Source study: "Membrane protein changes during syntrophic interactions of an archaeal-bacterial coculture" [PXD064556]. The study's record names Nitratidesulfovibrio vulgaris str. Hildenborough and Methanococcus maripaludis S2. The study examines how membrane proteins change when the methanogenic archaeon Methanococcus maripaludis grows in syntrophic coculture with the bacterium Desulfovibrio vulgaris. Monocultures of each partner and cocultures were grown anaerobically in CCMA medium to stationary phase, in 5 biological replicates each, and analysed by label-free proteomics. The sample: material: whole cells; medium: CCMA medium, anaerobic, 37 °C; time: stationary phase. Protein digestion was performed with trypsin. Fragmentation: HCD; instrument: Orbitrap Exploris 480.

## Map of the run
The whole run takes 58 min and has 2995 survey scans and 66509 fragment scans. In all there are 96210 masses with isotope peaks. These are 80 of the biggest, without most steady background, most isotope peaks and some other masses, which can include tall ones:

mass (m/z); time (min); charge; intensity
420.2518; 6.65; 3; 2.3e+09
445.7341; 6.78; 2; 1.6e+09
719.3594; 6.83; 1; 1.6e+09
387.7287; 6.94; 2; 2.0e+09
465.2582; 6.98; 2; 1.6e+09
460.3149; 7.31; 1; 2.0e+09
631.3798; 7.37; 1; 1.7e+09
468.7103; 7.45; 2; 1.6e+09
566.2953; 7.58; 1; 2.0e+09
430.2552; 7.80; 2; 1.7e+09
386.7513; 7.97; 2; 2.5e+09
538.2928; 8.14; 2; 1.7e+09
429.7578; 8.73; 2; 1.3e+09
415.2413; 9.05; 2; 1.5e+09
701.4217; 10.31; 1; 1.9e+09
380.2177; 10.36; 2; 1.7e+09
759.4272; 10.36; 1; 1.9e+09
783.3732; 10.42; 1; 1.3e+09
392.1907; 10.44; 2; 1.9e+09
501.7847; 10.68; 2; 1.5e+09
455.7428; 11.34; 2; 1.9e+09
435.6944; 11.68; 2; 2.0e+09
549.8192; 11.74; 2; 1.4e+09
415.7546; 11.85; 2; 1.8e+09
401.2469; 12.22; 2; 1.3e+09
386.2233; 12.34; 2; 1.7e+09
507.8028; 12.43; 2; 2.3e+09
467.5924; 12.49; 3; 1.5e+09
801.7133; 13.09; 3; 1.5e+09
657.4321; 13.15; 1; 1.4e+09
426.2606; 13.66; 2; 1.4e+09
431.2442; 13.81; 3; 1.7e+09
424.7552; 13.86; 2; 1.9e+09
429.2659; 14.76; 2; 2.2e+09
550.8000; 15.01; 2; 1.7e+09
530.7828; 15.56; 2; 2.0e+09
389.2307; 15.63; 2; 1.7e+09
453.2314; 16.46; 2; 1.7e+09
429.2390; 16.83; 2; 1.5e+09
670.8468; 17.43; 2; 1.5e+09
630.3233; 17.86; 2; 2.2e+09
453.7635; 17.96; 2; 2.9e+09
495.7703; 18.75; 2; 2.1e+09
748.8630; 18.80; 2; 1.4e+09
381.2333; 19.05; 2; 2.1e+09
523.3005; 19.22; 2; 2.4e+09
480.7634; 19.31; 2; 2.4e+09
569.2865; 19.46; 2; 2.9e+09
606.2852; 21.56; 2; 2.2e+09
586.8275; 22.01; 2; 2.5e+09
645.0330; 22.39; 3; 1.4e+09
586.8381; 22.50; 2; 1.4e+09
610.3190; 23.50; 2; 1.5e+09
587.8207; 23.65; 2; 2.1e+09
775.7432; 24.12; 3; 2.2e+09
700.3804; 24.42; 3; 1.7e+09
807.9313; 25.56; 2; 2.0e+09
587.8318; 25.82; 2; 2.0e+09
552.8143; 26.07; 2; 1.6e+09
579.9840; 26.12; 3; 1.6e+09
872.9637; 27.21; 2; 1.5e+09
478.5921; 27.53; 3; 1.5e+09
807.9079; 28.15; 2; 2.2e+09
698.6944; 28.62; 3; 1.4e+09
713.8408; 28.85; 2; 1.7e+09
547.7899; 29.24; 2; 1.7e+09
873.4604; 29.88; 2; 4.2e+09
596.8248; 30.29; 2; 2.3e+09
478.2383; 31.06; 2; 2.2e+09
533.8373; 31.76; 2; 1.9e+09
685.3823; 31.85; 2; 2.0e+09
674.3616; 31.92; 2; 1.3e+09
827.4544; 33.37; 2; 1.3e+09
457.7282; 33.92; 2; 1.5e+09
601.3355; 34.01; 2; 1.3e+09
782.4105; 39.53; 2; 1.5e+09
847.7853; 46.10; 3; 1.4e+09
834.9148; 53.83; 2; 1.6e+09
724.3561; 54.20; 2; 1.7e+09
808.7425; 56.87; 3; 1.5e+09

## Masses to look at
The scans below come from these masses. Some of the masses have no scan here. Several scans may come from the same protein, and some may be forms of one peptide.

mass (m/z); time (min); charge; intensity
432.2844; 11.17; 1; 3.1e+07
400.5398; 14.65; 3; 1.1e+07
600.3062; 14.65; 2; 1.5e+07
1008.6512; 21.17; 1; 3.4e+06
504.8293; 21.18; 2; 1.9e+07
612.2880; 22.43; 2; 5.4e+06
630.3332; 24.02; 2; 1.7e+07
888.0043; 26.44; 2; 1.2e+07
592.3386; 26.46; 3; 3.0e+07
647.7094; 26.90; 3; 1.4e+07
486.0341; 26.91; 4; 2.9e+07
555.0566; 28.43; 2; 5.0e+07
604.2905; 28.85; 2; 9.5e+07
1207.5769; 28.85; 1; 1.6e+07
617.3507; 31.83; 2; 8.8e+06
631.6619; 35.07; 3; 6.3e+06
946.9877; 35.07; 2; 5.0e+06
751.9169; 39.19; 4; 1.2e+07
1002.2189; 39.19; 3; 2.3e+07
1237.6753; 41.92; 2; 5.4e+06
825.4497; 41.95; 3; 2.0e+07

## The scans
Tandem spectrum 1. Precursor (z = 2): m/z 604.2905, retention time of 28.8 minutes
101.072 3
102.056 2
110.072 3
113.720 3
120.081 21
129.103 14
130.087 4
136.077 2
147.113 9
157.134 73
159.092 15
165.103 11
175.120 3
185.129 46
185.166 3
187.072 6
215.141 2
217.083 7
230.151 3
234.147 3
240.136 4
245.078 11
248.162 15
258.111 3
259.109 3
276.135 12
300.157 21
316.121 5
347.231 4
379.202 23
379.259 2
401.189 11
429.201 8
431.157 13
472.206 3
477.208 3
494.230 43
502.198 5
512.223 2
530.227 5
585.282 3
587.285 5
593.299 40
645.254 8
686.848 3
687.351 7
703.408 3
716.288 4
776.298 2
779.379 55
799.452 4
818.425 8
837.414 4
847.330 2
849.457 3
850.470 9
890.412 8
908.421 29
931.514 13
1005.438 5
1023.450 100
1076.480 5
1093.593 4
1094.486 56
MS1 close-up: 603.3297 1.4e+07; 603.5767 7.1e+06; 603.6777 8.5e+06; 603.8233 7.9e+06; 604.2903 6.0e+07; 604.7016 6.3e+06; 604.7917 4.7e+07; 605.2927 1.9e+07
What each peak is: 147.113 y1+, 248.162 y2+, 379.202 y3+, 494.230 y4+, 593.299 y5+, 779.379 y6+, 908.421 y7+, 1023.450 y8+, 512.223 y8++, 1094.486 y9+, 185.129 b2+, 300.157 b3+, 429.201 b4+, 129.103 y1-H2O+, 130.087 y1-NH3+, 230.151 y2-H2O+, 477.208 y4-NH3+, 890.412 y7-H2O+, 1005.438 y8-H2O+, 1076.480 y9-H2O+, 157.134 a2+, 187.072 internal AD, 217.083 internal DE-CO, 245.078 internal DE, 431.157 internal DEW, 502.198 internal ADEW, 530.227 internal DEWV, 102.056 Imm-E, 159.092 Imm-W
Peptide call: LADEWVDMTK
ID confidence: near certain, 99%

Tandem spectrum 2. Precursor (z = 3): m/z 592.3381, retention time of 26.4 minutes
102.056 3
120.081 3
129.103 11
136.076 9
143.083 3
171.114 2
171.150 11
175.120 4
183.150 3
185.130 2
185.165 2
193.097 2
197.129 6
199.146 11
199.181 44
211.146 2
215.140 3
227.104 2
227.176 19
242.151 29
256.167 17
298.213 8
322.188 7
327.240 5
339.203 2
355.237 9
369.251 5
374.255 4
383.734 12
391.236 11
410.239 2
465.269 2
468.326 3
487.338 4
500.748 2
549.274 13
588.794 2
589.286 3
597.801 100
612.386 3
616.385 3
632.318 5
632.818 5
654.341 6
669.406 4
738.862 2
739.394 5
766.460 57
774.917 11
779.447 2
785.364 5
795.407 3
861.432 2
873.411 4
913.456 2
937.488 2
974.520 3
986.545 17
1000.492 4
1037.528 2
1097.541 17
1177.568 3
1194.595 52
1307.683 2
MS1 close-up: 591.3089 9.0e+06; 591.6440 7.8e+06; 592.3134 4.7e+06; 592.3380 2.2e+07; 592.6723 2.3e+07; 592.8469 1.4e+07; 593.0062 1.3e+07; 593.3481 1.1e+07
What each peak is: 175.120 y1+, 322.188 y2+, 785.364 y6+, 913.456 y7+, 1000.492 y8+, 500.748 y8++, 1097.541 y9+, 549.274 y9++, 1194.595 y10+, 597.801 y10++, 1307.683 y11+, 654.341 y11++, 739.394 y13++, 774.917 y14++, 227.176 b2+, 298.213 b3+, 369.251 b4+, 1177.568 y10-NH3+, 588.794 y10-H2O++, 589.286 y10-NH3++, 199.181 a2+, 143.083 internal AA, 171.114 internal AV, 183.150 internal IP-CO, 185.130 internal IA, 211.146 internal IP, 242.151 internal AAV, 355.237 internal IAAV, 410.239 internal PPSK, 102.056 Imm-E, 120.081 Imm-F, 136.076 Imm-Y
Peptide call: IIAAVIPPSKGNYEFR
ID confidence: near certain, 99%
Probable co-eluting peptide: VVGYPGPLAVGR (2+, m/z 592.85): 199.146 b2+, 256.167 b3+, 612.386 y6+, 669.406 y7+, 766.460 y8+, 986.545 y10+

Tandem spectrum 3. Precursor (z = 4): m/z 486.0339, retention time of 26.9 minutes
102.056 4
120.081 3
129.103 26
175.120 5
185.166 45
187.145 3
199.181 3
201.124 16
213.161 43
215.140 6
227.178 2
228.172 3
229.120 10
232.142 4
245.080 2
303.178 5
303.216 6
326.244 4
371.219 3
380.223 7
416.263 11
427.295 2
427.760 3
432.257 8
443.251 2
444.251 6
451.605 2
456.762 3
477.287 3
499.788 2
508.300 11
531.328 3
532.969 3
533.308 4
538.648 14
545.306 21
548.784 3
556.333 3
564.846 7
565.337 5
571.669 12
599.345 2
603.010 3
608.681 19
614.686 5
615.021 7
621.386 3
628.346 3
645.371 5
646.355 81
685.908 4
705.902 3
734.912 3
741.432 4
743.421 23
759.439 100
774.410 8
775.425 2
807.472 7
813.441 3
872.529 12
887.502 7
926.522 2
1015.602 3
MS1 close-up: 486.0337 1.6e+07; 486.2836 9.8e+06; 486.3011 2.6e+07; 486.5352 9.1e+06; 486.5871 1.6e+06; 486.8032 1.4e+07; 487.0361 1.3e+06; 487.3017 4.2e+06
What each peak is: 175.120 y1+, 303.216 y2+, 432.257 y3+, 531.328 y4+, 645.371 y5+, 774.410 y6+, 887.502 y7+, 444.251 y7++, 1015.602 y8+, 508.300 y8++, 564.846 y9++, 621.386 y10++, 685.908 y11++, 743.421 y12++, 807.472 y13++, 538.648 y13+++, 571.669 y14+++, 614.686 y15+++, 229.120 b2+, 813.441 b7+, 926.522 b8+, 705.902 b12++, 628.346 y5-NH3+, 499.788 y8-NH3++, 556.333 y9-NH3++, 734.912 y12-NH3++, 201.124 a2+, 102.056 Imm-E, 615.021 y15+++ M+1
Peptide call: VEVKDELLKLENVEKR
ID confidence: toss-up, 50%
Runners-up: VEVKDEIIKLENVEKR (toss-up, 50%)
I/L variants: identical fragment masses.
Probable co-eluting peptide: VLITELAGR (2+, m/z 486.30): 213.161 b2+, 232.142 y2+, 303.178 y3+, 326.244 b3+, 416.263 y4+, 427.295 b4+, 545.306 y5+, 646.355 y6+, 759.439 y7+, 872.529 y8+

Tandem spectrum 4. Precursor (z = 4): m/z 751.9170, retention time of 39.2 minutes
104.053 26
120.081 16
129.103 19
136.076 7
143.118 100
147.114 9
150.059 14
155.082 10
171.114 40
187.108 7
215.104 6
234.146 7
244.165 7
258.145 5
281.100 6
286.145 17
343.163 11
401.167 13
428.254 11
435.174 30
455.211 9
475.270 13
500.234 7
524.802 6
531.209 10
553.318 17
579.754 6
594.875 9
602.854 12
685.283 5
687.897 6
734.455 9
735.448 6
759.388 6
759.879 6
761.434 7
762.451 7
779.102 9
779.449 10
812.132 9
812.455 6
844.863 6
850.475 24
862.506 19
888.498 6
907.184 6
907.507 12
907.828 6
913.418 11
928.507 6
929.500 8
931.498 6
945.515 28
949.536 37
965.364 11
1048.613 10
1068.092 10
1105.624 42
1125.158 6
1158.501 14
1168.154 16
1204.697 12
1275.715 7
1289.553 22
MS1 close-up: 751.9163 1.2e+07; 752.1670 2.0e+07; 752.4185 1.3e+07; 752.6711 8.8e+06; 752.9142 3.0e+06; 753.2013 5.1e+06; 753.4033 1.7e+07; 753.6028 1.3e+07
What each peak is: 147.114 y1+, 234.146 y2+, 734.455 y7+, 862.506 y9+, 949.536 y10+, 475.270 y10++, 1048.613 y11+, 524.802 y11++, 1105.624 y12+, 553.318 y12++, 1204.697 y13+, 602.854 y13++, 687.897 y15++, 761.434 y16++, 1068.092 y21++, 1168.154 y23++, 779.102 y23+++, 812.132 y24+++, 850.475 y25+++, 907.184 y27+++, 945.515 y28+++, 171.114 b2+, 286.145 b3+, 343.163 b4+, 129.103 y1-H2O+, 143.118 a2+, 258.145 a3+, 187.108 internal VS, 215.104 internal VD, 401.167 internal DGID, 120.081 Imm-F
Peptide call: AVDGIDVSINEKEIFGLVGVSGAGKTTLSK
ID confidence: near certain, 98%

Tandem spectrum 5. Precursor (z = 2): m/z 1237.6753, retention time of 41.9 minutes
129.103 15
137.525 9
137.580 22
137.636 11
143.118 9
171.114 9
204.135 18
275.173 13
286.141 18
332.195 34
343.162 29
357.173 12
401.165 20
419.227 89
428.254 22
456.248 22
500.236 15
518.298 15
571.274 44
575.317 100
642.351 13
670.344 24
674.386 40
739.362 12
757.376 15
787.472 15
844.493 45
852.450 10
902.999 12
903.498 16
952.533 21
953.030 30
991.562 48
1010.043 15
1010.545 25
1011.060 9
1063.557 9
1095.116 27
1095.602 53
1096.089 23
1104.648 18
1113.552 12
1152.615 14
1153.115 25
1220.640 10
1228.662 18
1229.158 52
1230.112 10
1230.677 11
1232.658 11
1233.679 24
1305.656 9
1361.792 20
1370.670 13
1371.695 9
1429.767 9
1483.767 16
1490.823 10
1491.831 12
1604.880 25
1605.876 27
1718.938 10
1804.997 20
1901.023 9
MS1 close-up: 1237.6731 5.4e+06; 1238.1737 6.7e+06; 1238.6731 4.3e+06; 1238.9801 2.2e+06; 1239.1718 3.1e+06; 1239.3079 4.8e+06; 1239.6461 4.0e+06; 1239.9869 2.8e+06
Against scan 4, the neutral mass is about 530.30 Da lighter. Shared peaks include that scan's b2+, b3+ and b4+. Moved by the same mass: scan 4's y9+ to 332.195 (y4+ here), y10+ to 419.227 (y5+ here), y11+ to 518.298 (y6+ here), y12+ to 575.317 (y7+ here), y13+ to 674.386 (y8+ here).
What each peak is: 204.135 y2+, 275.173 y3+, 332.195 y4+, 419.227 y5+, 518.298 y6+, 575.317 y7+, 674.386 y8+, 787.472 y9+, 844.493 y10+, 991.562 y11+, 1104.648 y12+, 1233.679 y13+, 1361.792 y14+, 1490.823 y15+, 1604.880 y16+, 1804.997 y18+, 902.999 y18++, 952.533 y19++, 1010.043 y20++, 1152.615 y23++, 171.114 b2+, 286.141 b3+, 343.162 b4+, 456.248 b5+, 571.274 b6+, 670.344 b7+, 757.376 b8+, 1113.552 b11+, 1483.767 b14+, 129.103 y1-H2O+, 739.362 b8-H2O+, 852.450 b9-H2O+, 1063.557 b21-NH3++, 143.118 a2+, 428.254 a5+, 642.351 a7+, 1228.662 precursor-H2O++, 1229.158 precursor-NH3++, 903.498 y18++ M+1, 953.030 y19++ M+1, 1010.545 y20++ M+1, 1153.115 y23++ M+1, 1491.831 y15+ M+1, 1605.876 y16+ M+1
Peptide call: AVDGIDVSINEKEIFGLVGVSGAGK
ID confidence: near certain, 99%

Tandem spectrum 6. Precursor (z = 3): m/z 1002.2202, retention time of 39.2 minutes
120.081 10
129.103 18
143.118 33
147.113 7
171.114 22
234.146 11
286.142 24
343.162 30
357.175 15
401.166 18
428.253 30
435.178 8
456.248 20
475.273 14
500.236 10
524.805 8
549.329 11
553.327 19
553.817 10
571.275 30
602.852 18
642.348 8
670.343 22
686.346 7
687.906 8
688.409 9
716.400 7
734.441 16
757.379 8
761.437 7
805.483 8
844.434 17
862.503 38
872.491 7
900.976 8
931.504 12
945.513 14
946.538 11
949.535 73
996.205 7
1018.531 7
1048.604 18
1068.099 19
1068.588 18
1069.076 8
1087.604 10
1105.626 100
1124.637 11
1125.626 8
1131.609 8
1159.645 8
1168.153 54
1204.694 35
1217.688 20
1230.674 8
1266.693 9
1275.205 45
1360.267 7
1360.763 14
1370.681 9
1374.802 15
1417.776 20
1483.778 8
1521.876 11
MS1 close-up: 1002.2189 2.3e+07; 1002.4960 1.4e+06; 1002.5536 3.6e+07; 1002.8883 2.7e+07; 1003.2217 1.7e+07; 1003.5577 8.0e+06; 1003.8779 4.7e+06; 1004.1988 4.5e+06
Same neutral mass as scan 4, at another charge and at about the same time. The peaks in common include scan 4's y12+, y13+, y13++, y15++, y16++, y21++, y23++ and y28+++.
What each peak is: 147.113 y1+, 234.146 y2+, 549.329 y5+, 734.441 y7+, 805.483 y8+, 862.503 y9+, 949.535 y10+, 475.273 y10++, 1048.604 y11+, 524.805 y11++, 1105.626 y12+, 1204.694 y13+, 602.852 y13++, 1374.802 y15+, 687.906 y15++, 1521.876 y16+, 761.437 y16++, 1068.099 y21++, 1124.637 y22++, 1168.153 y23++, 1217.688 y24++, 1275.205 y25++, 1360.267 y27++, 1417.776 y28++, 945.513 y28+++, 171.114 b2+, 286.142 b3+, 343.162 b4+, 456.248 b5+, 571.275 b6+, 670.343 b7+, 757.379 b8+, 1370.681 b13+, 1483.778 b14+, 844.434 b16++, 900.976 b17++, 129.103 y1-H2O+, 1159.645 y23-NH3++, 1266.693 y25-NH3++, 143.118 a2+, 428.253 a5+, 642.348 a7+, 996.205 precursor-H2O+++, 401.166 internal DGID, 120.081 Imm-F, 688.409 y15++ M+1, 1360.763 y27++ M+1
Peptide call: AVDGIDVSINEKEIFGLVGVSGAGKTTLSK
ID confidence: near certain, 99%

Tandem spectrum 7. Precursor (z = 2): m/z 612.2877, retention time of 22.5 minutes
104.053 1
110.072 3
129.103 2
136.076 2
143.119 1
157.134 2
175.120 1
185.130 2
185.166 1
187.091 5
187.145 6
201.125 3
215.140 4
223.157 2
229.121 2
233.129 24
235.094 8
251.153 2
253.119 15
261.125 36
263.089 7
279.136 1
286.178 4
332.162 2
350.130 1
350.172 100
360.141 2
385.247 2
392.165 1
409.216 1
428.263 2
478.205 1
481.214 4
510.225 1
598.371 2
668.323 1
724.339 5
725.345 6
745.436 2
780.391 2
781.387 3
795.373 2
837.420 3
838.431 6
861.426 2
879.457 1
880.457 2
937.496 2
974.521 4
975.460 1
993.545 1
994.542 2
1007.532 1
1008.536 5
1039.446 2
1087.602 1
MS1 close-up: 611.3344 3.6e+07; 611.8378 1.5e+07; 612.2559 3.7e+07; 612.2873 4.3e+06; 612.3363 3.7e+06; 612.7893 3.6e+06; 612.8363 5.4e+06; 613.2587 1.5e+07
Against scan 1, this peptide measures about 15.99 Da heavier. Recurring here: scan 1's b2+. Shifted by that mass: scan 1's y4+ to 510.225, y6+ to 795.373, y8+ to 1039.446.
What each peak is: 510.225 y4+, 795.373 y6+, 1039.446 y8+, 185.130 b2+, 129.103 y1-H2O+, 157.134 a2+, 104.053 Imm-M
Peptide call: LADEWVDM(ox)TK
ID confidence: very likely, 90%
Probable co-eluting peptide: TIAVIGYGSQGR (2+, m/z 611.34): 175.120 y1+, 215.140 b2+, 286.178 b3+, 385.247 b4+, 724.339 y7+, 837.420 y8+, 1007.532 y10+

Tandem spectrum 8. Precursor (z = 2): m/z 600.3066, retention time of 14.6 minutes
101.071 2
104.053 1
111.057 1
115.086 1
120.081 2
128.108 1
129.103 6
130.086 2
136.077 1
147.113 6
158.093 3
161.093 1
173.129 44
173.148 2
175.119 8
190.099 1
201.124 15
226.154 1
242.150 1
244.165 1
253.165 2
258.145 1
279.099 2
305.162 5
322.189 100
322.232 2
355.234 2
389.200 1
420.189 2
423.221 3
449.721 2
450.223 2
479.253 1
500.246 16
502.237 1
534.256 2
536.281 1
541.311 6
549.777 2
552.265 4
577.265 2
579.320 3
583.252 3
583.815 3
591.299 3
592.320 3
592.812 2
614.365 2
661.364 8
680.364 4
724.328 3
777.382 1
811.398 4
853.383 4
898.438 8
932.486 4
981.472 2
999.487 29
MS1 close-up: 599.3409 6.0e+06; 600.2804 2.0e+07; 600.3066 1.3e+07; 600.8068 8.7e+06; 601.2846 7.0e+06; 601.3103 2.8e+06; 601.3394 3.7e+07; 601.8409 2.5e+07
What each peak is: 147.113 y1+, 423.221 y3+, 552.265 y4+, 680.364 y5+, 811.398 y6+, 898.438 y7+, 449.721 y7++, 999.487 y8+, 500.246 y8++, 549.777 y9++, 201.124 b2+, 389.200 b4+, 777.382 b7+, 129.103 y1-H2O+, 130.086 y1-NH3+, 258.145 y2-H2O+, 534.256 y4-H2O+, 981.472 y8-H2O+, 502.237 b5-H2O+, 173.129 a2+, 591.299 precursor-H2O++, 104.053 Imm-M, 120.081 Imm-F, 450.223 y7++ M+1
Peptide call: TVTSMKEFEK
ID confidence: near certain, 99%

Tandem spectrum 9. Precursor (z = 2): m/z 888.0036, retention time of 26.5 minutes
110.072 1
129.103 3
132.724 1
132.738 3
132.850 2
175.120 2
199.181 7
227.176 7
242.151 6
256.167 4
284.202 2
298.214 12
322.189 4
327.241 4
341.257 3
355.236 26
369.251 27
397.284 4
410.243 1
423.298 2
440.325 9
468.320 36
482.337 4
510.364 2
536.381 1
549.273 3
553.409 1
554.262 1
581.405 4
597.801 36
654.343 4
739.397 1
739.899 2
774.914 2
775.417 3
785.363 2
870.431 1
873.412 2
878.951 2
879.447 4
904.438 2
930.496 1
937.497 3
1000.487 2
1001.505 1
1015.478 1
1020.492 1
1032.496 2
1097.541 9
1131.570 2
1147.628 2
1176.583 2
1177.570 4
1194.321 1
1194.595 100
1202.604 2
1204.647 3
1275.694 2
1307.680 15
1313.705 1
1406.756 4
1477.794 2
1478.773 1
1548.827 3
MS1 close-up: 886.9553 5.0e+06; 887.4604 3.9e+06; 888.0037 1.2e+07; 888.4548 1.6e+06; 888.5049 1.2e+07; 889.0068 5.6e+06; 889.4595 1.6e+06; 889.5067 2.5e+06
Same neutral mass as scan 2, in a different charge state and at about the same time. The peaks in common include that scan's y9+, y9++, y10+, y10++, y11+, y11++, y13++ and y14++.
What each peak is: 175.120 y1+, 322.189 y2+, 785.363 y6+, 1000.487 y8+, 1097.541 y9+, 549.273 y9++, 1194.595 y10+, 597.801 y10++, 1307.680 y11+, 654.343 y11++, 1406.756 y12+, 1477.794 y13+, 739.397 y13++, 1548.827 y14+, 774.914 y14++, 227.176 b2+, 298.214 b3+, 369.251 b4+, 468.320 b5+, 581.405 b6+, 1176.583 y10-H2O+, 1177.570 y10-NH3+, 199.181 a2+, 341.257 a4+, 440.325 a5+, 553.409 a6+, 242.151 internal AAV, 256.167 internal IAA, 355.236 internal IAAV, 410.243 internal PPSK, 739.899 y13++ M+1, 775.417 y14++ M+1
Peptide call: IIAAVIPPSKGNYEFR
ID confidence: near certain, 99%

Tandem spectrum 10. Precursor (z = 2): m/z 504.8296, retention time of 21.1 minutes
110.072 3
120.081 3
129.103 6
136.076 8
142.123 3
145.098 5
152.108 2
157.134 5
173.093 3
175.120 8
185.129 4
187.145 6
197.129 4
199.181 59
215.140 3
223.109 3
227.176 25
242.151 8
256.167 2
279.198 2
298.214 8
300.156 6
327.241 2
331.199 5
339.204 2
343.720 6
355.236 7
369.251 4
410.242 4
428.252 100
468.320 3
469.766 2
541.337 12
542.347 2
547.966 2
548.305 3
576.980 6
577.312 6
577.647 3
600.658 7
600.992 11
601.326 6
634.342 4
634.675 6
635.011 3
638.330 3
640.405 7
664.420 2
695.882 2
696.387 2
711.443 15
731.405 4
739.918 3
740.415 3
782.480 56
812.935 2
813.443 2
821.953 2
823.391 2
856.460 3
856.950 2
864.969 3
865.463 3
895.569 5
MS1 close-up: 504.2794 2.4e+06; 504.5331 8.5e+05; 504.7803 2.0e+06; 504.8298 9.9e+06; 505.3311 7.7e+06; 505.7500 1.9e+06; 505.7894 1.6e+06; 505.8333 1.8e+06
Against scan 2, this peptide measures about 766.35 Da lighter. Shared peaks include that scan's b2+, b3+ and b4+. Shifted by that mass: scan 2's y9+ to 331.199 (y3+ here), y10+ to 428.252 (y4+ here), y11+ to 541.337 (y5+ here).
What each peak is: 331.199 y3+, 428.252 y4+, 541.337 y5+, 640.405 y6+, 711.443 y7+, 782.480 y8+, 895.569 y9+, 227.176 b2+, 298.214 b3+, 369.251 b4+, 468.320 b5+, 129.103 y1-H2O+, 410.242 y4-H2O+, 199.181 a2+, 157.134 internal IA-CO, 185.129 internal IA, 242.151 internal AAV, 256.167 internal IAA, 355.236 internal IAAV
Peptide call: IIAAVIPPSK
ID confidence: near certain, 99%

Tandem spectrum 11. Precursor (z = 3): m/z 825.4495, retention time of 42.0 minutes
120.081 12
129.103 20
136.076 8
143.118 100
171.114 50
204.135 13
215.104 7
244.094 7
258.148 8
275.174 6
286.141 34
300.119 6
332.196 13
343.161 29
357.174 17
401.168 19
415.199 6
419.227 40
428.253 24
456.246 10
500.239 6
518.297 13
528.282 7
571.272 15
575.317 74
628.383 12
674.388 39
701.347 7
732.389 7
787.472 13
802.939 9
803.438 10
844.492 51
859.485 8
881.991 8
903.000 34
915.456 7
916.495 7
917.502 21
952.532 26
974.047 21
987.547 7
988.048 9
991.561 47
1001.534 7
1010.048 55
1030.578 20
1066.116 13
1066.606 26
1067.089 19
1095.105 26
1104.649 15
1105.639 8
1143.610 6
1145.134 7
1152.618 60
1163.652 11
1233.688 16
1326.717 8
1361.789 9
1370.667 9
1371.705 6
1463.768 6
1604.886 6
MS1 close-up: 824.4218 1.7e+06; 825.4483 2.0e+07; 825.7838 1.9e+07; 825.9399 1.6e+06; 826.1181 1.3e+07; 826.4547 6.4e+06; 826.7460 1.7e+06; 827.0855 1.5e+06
Same neutral mass as scan 5, at another charge and at about the same time. Shared peaks include that scan's y12+, y13+, y14+, y16+, y18++, y19++, y20++ and y23++.
What each peak is: 204.135 y2+, 275.174 y3+, 332.196 y4+, 419.227 y5+, 518.297 y6+, 575.317 y7+, 674.388 y8+, 787.472 y9+, 844.492 y10+, 991.561 y11+, 1104.649 y12+, 1233.688 y13+, 1361.789 y14+, 1604.886 y16+, 802.939 y16++, 859.485 y17++, 903.000 y18++, 952.532 y19++, 1010.048 y20++, 1095.105 y22++, 1152.618 y23++, 171.114 b2+, 286.141 b3+, 343.161 b4+, 456.246 b5+, 571.272 b6+, 129.103 y1-H2O+, 1001.534 y20-NH3++, 1143.610 y23-H2O++, 143.118 a2+, 258.148 a3+, 428.253 a5+, 215.104 internal VD, 244.094 internal NE, 401.168 internal DGID, 120.081 Imm-F, 803.438 y16++ M+1
Peptide call: AVDGIDVSINEKEIFGLVGVSGAGK
ID confidence: near certain, 99%

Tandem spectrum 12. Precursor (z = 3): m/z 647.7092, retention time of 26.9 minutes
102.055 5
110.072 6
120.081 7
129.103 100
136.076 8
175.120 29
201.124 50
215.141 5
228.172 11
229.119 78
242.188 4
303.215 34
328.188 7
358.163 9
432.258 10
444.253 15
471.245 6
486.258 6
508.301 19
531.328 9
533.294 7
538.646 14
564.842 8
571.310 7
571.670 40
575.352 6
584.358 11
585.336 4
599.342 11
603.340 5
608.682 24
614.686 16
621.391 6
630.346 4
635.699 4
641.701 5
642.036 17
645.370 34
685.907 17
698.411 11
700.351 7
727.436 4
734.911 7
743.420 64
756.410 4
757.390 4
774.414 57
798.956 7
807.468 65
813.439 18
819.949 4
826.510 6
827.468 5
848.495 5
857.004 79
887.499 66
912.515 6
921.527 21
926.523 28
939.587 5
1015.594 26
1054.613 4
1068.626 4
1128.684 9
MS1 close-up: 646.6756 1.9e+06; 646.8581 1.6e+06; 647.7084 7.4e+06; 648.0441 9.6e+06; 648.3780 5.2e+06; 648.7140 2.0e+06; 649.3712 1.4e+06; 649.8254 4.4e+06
What each peak is: 175.120 y1+, 303.215 y2+, 432.258 y3+, 531.328 y4+, 645.370 y5+, 774.414 y6+, 887.499 y7+, 444.253 y7++, 1015.594 y8+, 508.301 y8++, 1128.684 y9+, 564.842 y9++, 621.391 y10++, 685.907 y11++, 743.420 y12++, 807.468 y13++, 538.646 y13+++, 857.004 y14++, 571.670 y14+++, 921.527 y15++, 614.686 y15+++, 229.119 b2+, 328.188 b3+, 571.310 b5+, 700.351 b6+, 813.439 b7+, 926.523 b8+, 1054.613 b9+, 584.358 b10++, 819.949 b14++, 756.410 y6-H2O+, 757.390 y6-NH3+, 734.911 y12-NH3++, 798.956 y13-NH3++, 848.495 y14-NH3++, 912.515 y15-H2O++, 575.352 b10-H2O++, 201.124 a2+, 641.701 precursor-H2O+++, 642.036 precursor-NH3+++, 228.172 internal VK, 242.188 internal LK, 358.163 internal DEL, 471.245 internal DELL, 486.258 internal KDEL, 102.055 Imm-E
Peptide call: VEVKDELLKLENVEKR
ID confidence: toss-up, 50%
Runners-up: VEVKDEIIKLENVEKR (toss-up, 50%)
I/L variants: identical fragment masses.

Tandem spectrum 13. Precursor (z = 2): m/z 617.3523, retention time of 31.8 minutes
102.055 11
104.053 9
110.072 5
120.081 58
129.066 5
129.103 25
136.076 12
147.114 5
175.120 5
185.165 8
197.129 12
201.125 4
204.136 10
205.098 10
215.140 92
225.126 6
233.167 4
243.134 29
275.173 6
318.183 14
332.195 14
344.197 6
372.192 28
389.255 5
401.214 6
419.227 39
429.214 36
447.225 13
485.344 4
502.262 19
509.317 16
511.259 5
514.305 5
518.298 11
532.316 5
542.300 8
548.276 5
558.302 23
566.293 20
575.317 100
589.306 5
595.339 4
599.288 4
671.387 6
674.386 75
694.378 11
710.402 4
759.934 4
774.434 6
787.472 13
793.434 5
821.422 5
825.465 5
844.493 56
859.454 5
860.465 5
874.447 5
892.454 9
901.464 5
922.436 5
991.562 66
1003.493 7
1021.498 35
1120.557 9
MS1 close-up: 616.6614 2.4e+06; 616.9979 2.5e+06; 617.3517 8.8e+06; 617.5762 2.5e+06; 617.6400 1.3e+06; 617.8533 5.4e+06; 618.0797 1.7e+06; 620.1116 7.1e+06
Compared with scan 11, the neutral mass is about 1240.64 Da lighter. Shared peaks include scan 11's y4+, y5+, y6+, y7+, y8+, y9+, y10+ and y11+.
What each peak is: 147.114 y1+, 204.136 y2+, 275.173 y3+, 332.195 y4+, 419.227 y5+, 518.298 y6+, 575.317 y7+, 674.386 y8+, 787.472 y9+, 844.493 y10+, 991.562 y11+, 243.134 b2+, 447.225 b4+, 129.103 y1-H2O+, 401.214 y5-H2O+, 225.126 b2-H2O+, 372.192 b3-H2O+, 429.214 b4-H2O+, 542.300 b5-H2O+, 102.055 a1+, 215.140 a2+, 129.066 internal GA, 205.098 internal FG, 318.183 internal IFG, 120.081 Imm-F
Peptide call: EIFGLVGVSGAGK
ID confidence: near certain, 99%

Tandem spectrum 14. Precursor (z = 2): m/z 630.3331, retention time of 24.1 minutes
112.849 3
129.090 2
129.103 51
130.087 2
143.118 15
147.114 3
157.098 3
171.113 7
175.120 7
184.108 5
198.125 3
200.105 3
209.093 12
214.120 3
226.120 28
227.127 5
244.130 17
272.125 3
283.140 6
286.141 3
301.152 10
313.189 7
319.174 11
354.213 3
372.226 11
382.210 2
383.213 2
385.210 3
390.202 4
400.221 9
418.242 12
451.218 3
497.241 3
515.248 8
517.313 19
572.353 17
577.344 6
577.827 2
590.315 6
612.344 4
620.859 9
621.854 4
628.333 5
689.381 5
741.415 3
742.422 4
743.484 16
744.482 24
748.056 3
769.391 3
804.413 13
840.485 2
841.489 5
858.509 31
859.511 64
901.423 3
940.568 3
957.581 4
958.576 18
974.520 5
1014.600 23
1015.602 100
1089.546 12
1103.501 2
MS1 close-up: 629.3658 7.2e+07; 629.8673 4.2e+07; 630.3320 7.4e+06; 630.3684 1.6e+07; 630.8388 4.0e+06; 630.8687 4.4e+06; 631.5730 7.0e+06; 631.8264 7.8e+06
Compared with scan 11, this peptide measures about 1214.68 Da lighter. The peaks in common include that scan's b2+ and b3+. Moved by the same mass: that scan's y14+ to 147.114 (y1+ here), y16+ to 390.202 (y3+ here).
What each peak is: 147.114 y1+, 390.202 y3+, 590.315 y5+, 689.381 y6+, 804.413 y7+, 974.520 y9+, 1089.546 y10+, 171.113 b2+, 286.141 b3+, 129.103 y1-H2O+, 130.087 y1-NH3+, 143.118 a2+
Peptide call: AVDGIDVSINEK
ID confidence: very likely, 90%
Probable co-eluting peptide: DKGVDLIVVGSR (2+, m/z 629.37): 175.120 y1+, 244.130 b2+, 301.152 b3+, 319.174 y3+, 400.221 b4+, 418.242 y4+, 515.248 b5+, 517.313 y5+, 628.333 b6+, 741.415 b7+, 743.484 y7+, 840.485 b8+, 858.509 y8+, 957.581 y9+, 1014.600 y10+

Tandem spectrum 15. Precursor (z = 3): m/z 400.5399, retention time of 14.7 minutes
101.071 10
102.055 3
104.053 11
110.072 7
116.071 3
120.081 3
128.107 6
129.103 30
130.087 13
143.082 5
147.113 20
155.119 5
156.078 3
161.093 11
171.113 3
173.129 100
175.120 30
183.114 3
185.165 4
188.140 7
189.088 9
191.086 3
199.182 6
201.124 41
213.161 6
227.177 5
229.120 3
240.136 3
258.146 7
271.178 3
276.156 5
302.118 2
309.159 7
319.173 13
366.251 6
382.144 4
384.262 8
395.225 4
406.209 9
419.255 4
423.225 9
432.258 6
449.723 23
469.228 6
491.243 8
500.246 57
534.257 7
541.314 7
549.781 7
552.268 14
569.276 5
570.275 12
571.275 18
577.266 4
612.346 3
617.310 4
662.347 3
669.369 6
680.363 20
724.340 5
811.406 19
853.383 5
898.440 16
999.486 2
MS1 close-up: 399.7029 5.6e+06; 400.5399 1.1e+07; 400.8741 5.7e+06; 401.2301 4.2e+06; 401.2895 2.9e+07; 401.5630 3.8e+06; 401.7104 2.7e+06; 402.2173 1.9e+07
The same neutral mass as scan 8, at another charge and at about the same time. Recurring here: scan 8's y4+, y5+, y6+, y7+, y7++, y8+, y8++ and y9++.
What each peak is: 147.113 y1+, 276.156 y2+, 423.225 y3+, 552.268 y4+, 680.363 y5+, 811.406 y6+, 406.209 y6++, 898.440 y7+, 449.723 y7++, 999.486 y8+, 500.246 y8++, 549.781 y9++, 201.124 b2+, 129.103 y1-H2O+, 130.087 y1-NH3+, 258.146 y2-H2O+, 534.257 y4-H2O+, 662.347 y5-H2O+, 491.243 y8-H2O++, 183.114 b2-H2O+, 173.129 a2+, 161.093 internal TS-CO, 189.088 internal TS, 102.055 Imm-E, 104.053 Imm-M, 120.081 Imm-F
Peptide call: TVTSMKEFEK
ID confidence: near certain, 99%
Probable co-eluting peptide: LRGVDAGTLSGR (3+, m/z 401.23): 175.120 y1+, 319.173 y3+, 432.258 y4+, 541.314 b5+, 612.346 b6+, 669.369 b7+

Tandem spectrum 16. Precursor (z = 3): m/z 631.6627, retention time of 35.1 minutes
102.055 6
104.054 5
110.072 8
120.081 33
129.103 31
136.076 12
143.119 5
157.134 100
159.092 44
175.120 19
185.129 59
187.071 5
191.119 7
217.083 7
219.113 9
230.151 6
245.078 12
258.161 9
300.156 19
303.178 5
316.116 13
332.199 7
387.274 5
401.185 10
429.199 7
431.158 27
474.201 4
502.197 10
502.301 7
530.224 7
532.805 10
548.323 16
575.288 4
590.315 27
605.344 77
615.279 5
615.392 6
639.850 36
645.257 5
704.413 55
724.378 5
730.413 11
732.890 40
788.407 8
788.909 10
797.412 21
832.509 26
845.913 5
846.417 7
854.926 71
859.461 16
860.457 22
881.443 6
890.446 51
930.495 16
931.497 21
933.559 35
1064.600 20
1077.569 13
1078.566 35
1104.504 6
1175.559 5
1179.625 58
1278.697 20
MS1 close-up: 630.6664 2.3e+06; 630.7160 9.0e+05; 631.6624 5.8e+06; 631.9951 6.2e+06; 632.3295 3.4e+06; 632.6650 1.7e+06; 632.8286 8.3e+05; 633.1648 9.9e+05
Relative to scan 1, this peptide measures about 685.40 Da heavier. The peaks in common include that scan's b2+, b3+ and b4+. Shifted by that mass: that scan's y1+ to 832.509 (y7+ here), y2+ to 933.559 (y8+ here), y3+ to 1064.600 (y9+ here), y4+ to 1179.625 (y10+ here), y5+ to 1278.697 (y11+ here).
What each peak is: 175.120 y1+, 548.323 y4+, 605.344 y5+, 303.178 y5++, 704.413 y6+, 832.509 y7+, 933.559 y8+, 1064.600 y9+, 532.805 y9++, 1179.625 y10+, 590.315 y10++, 1278.697 y11+, 639.850 y11++, 732.890 y12++, 797.412 y13++, 854.926 y14++, 890.446 y15++, 185.129 b2+, 300.156 b3+, 429.199 b4+, 615.279 b5+, 724.378 y12-NH3++, 788.407 y13-H2O++, 845.913 y14-H2O++, 846.417 y14-NH3++, 881.443 y15-H2O++, 157.134 a2+, 187.071 internal AD, 217.083 internal DE-CO, 230.151 internal TK, 245.078 internal DE, 316.116 internal ADE, 401.185 internal WVD, 431.158 internal DEW, 502.197 internal ADEW, 530.224 internal DEWV, 102.055 Imm-E, 104.054 Imm-M, 136.076 Imm-Y, 159.092 Imm-W, 788.909 y13-H2O++ M+1
Peptide call: LADEWVDMTKVGPLYR
ID confidence: near certain, 99%
Probable co-eluting peptide: AIFAEDIDVLR (2+, m/z 631.35): 332.199 b3+, 387.274 y3+, 502.301 y4+, 730.413 y6+, 859.461 y7+, 930.495 y8+, 1077.569 y9+

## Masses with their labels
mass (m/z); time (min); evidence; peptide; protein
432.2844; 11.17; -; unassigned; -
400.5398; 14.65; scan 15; TVTSMKEFEK; atwA
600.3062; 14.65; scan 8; TVTSMKEFEK; atwA
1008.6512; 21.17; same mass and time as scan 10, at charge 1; IIAAVIPPSK; atwA
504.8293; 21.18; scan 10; IIAAVIPPSK; atwA
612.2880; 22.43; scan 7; LADEWVDM(ox)TK; atwA
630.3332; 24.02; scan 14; AVDGIDVSINEK; atwA
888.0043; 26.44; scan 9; IIAAVIPPSKGNYEFR; atwA
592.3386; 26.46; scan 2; IIAAVIPPSKGNYEFR; atwA
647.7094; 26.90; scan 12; VEVKDELLKLENVEKR (I or L uncertain); atwA
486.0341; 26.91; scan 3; VEVKDELLKLENVEKR (I or L uncertain); atwA
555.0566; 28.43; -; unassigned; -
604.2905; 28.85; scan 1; LADEWVDMTK; atwA
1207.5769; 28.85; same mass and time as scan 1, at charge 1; LADEWVDMTK; atwA
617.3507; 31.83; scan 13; EIFGLVGVSGAGK; atwA
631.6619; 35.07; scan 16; LADEWVDMTKVGPLYR; atwA
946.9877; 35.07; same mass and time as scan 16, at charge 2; LADEWVDMTKVGPLYR; atwA
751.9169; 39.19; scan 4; AVDGIDVSINEKEIFGLVGVSGAGKTTLSK; atwA
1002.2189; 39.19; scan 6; AVDGIDVSINEKEIFGLVGVSGAGKTTLSK; atwA
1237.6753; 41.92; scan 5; AVDGIDVSINEKEIFGLVGVSGAGK; atwA
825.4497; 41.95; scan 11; AVDGIDVSINEKEIFGLVGVSGAGK; atwA

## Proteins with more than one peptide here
- Scans 1, 2, 3, 4, 5, 6, 7, 8, 9, 10, 11, 12, 13, 14, 15 and 16: 10 peptides of Methyl coenzyme M reductase, component A2 (atwA, Q6LZK7, Methanococcus maripaludis). These scans cover residues 264-289 and 300-361 of its 531 residues.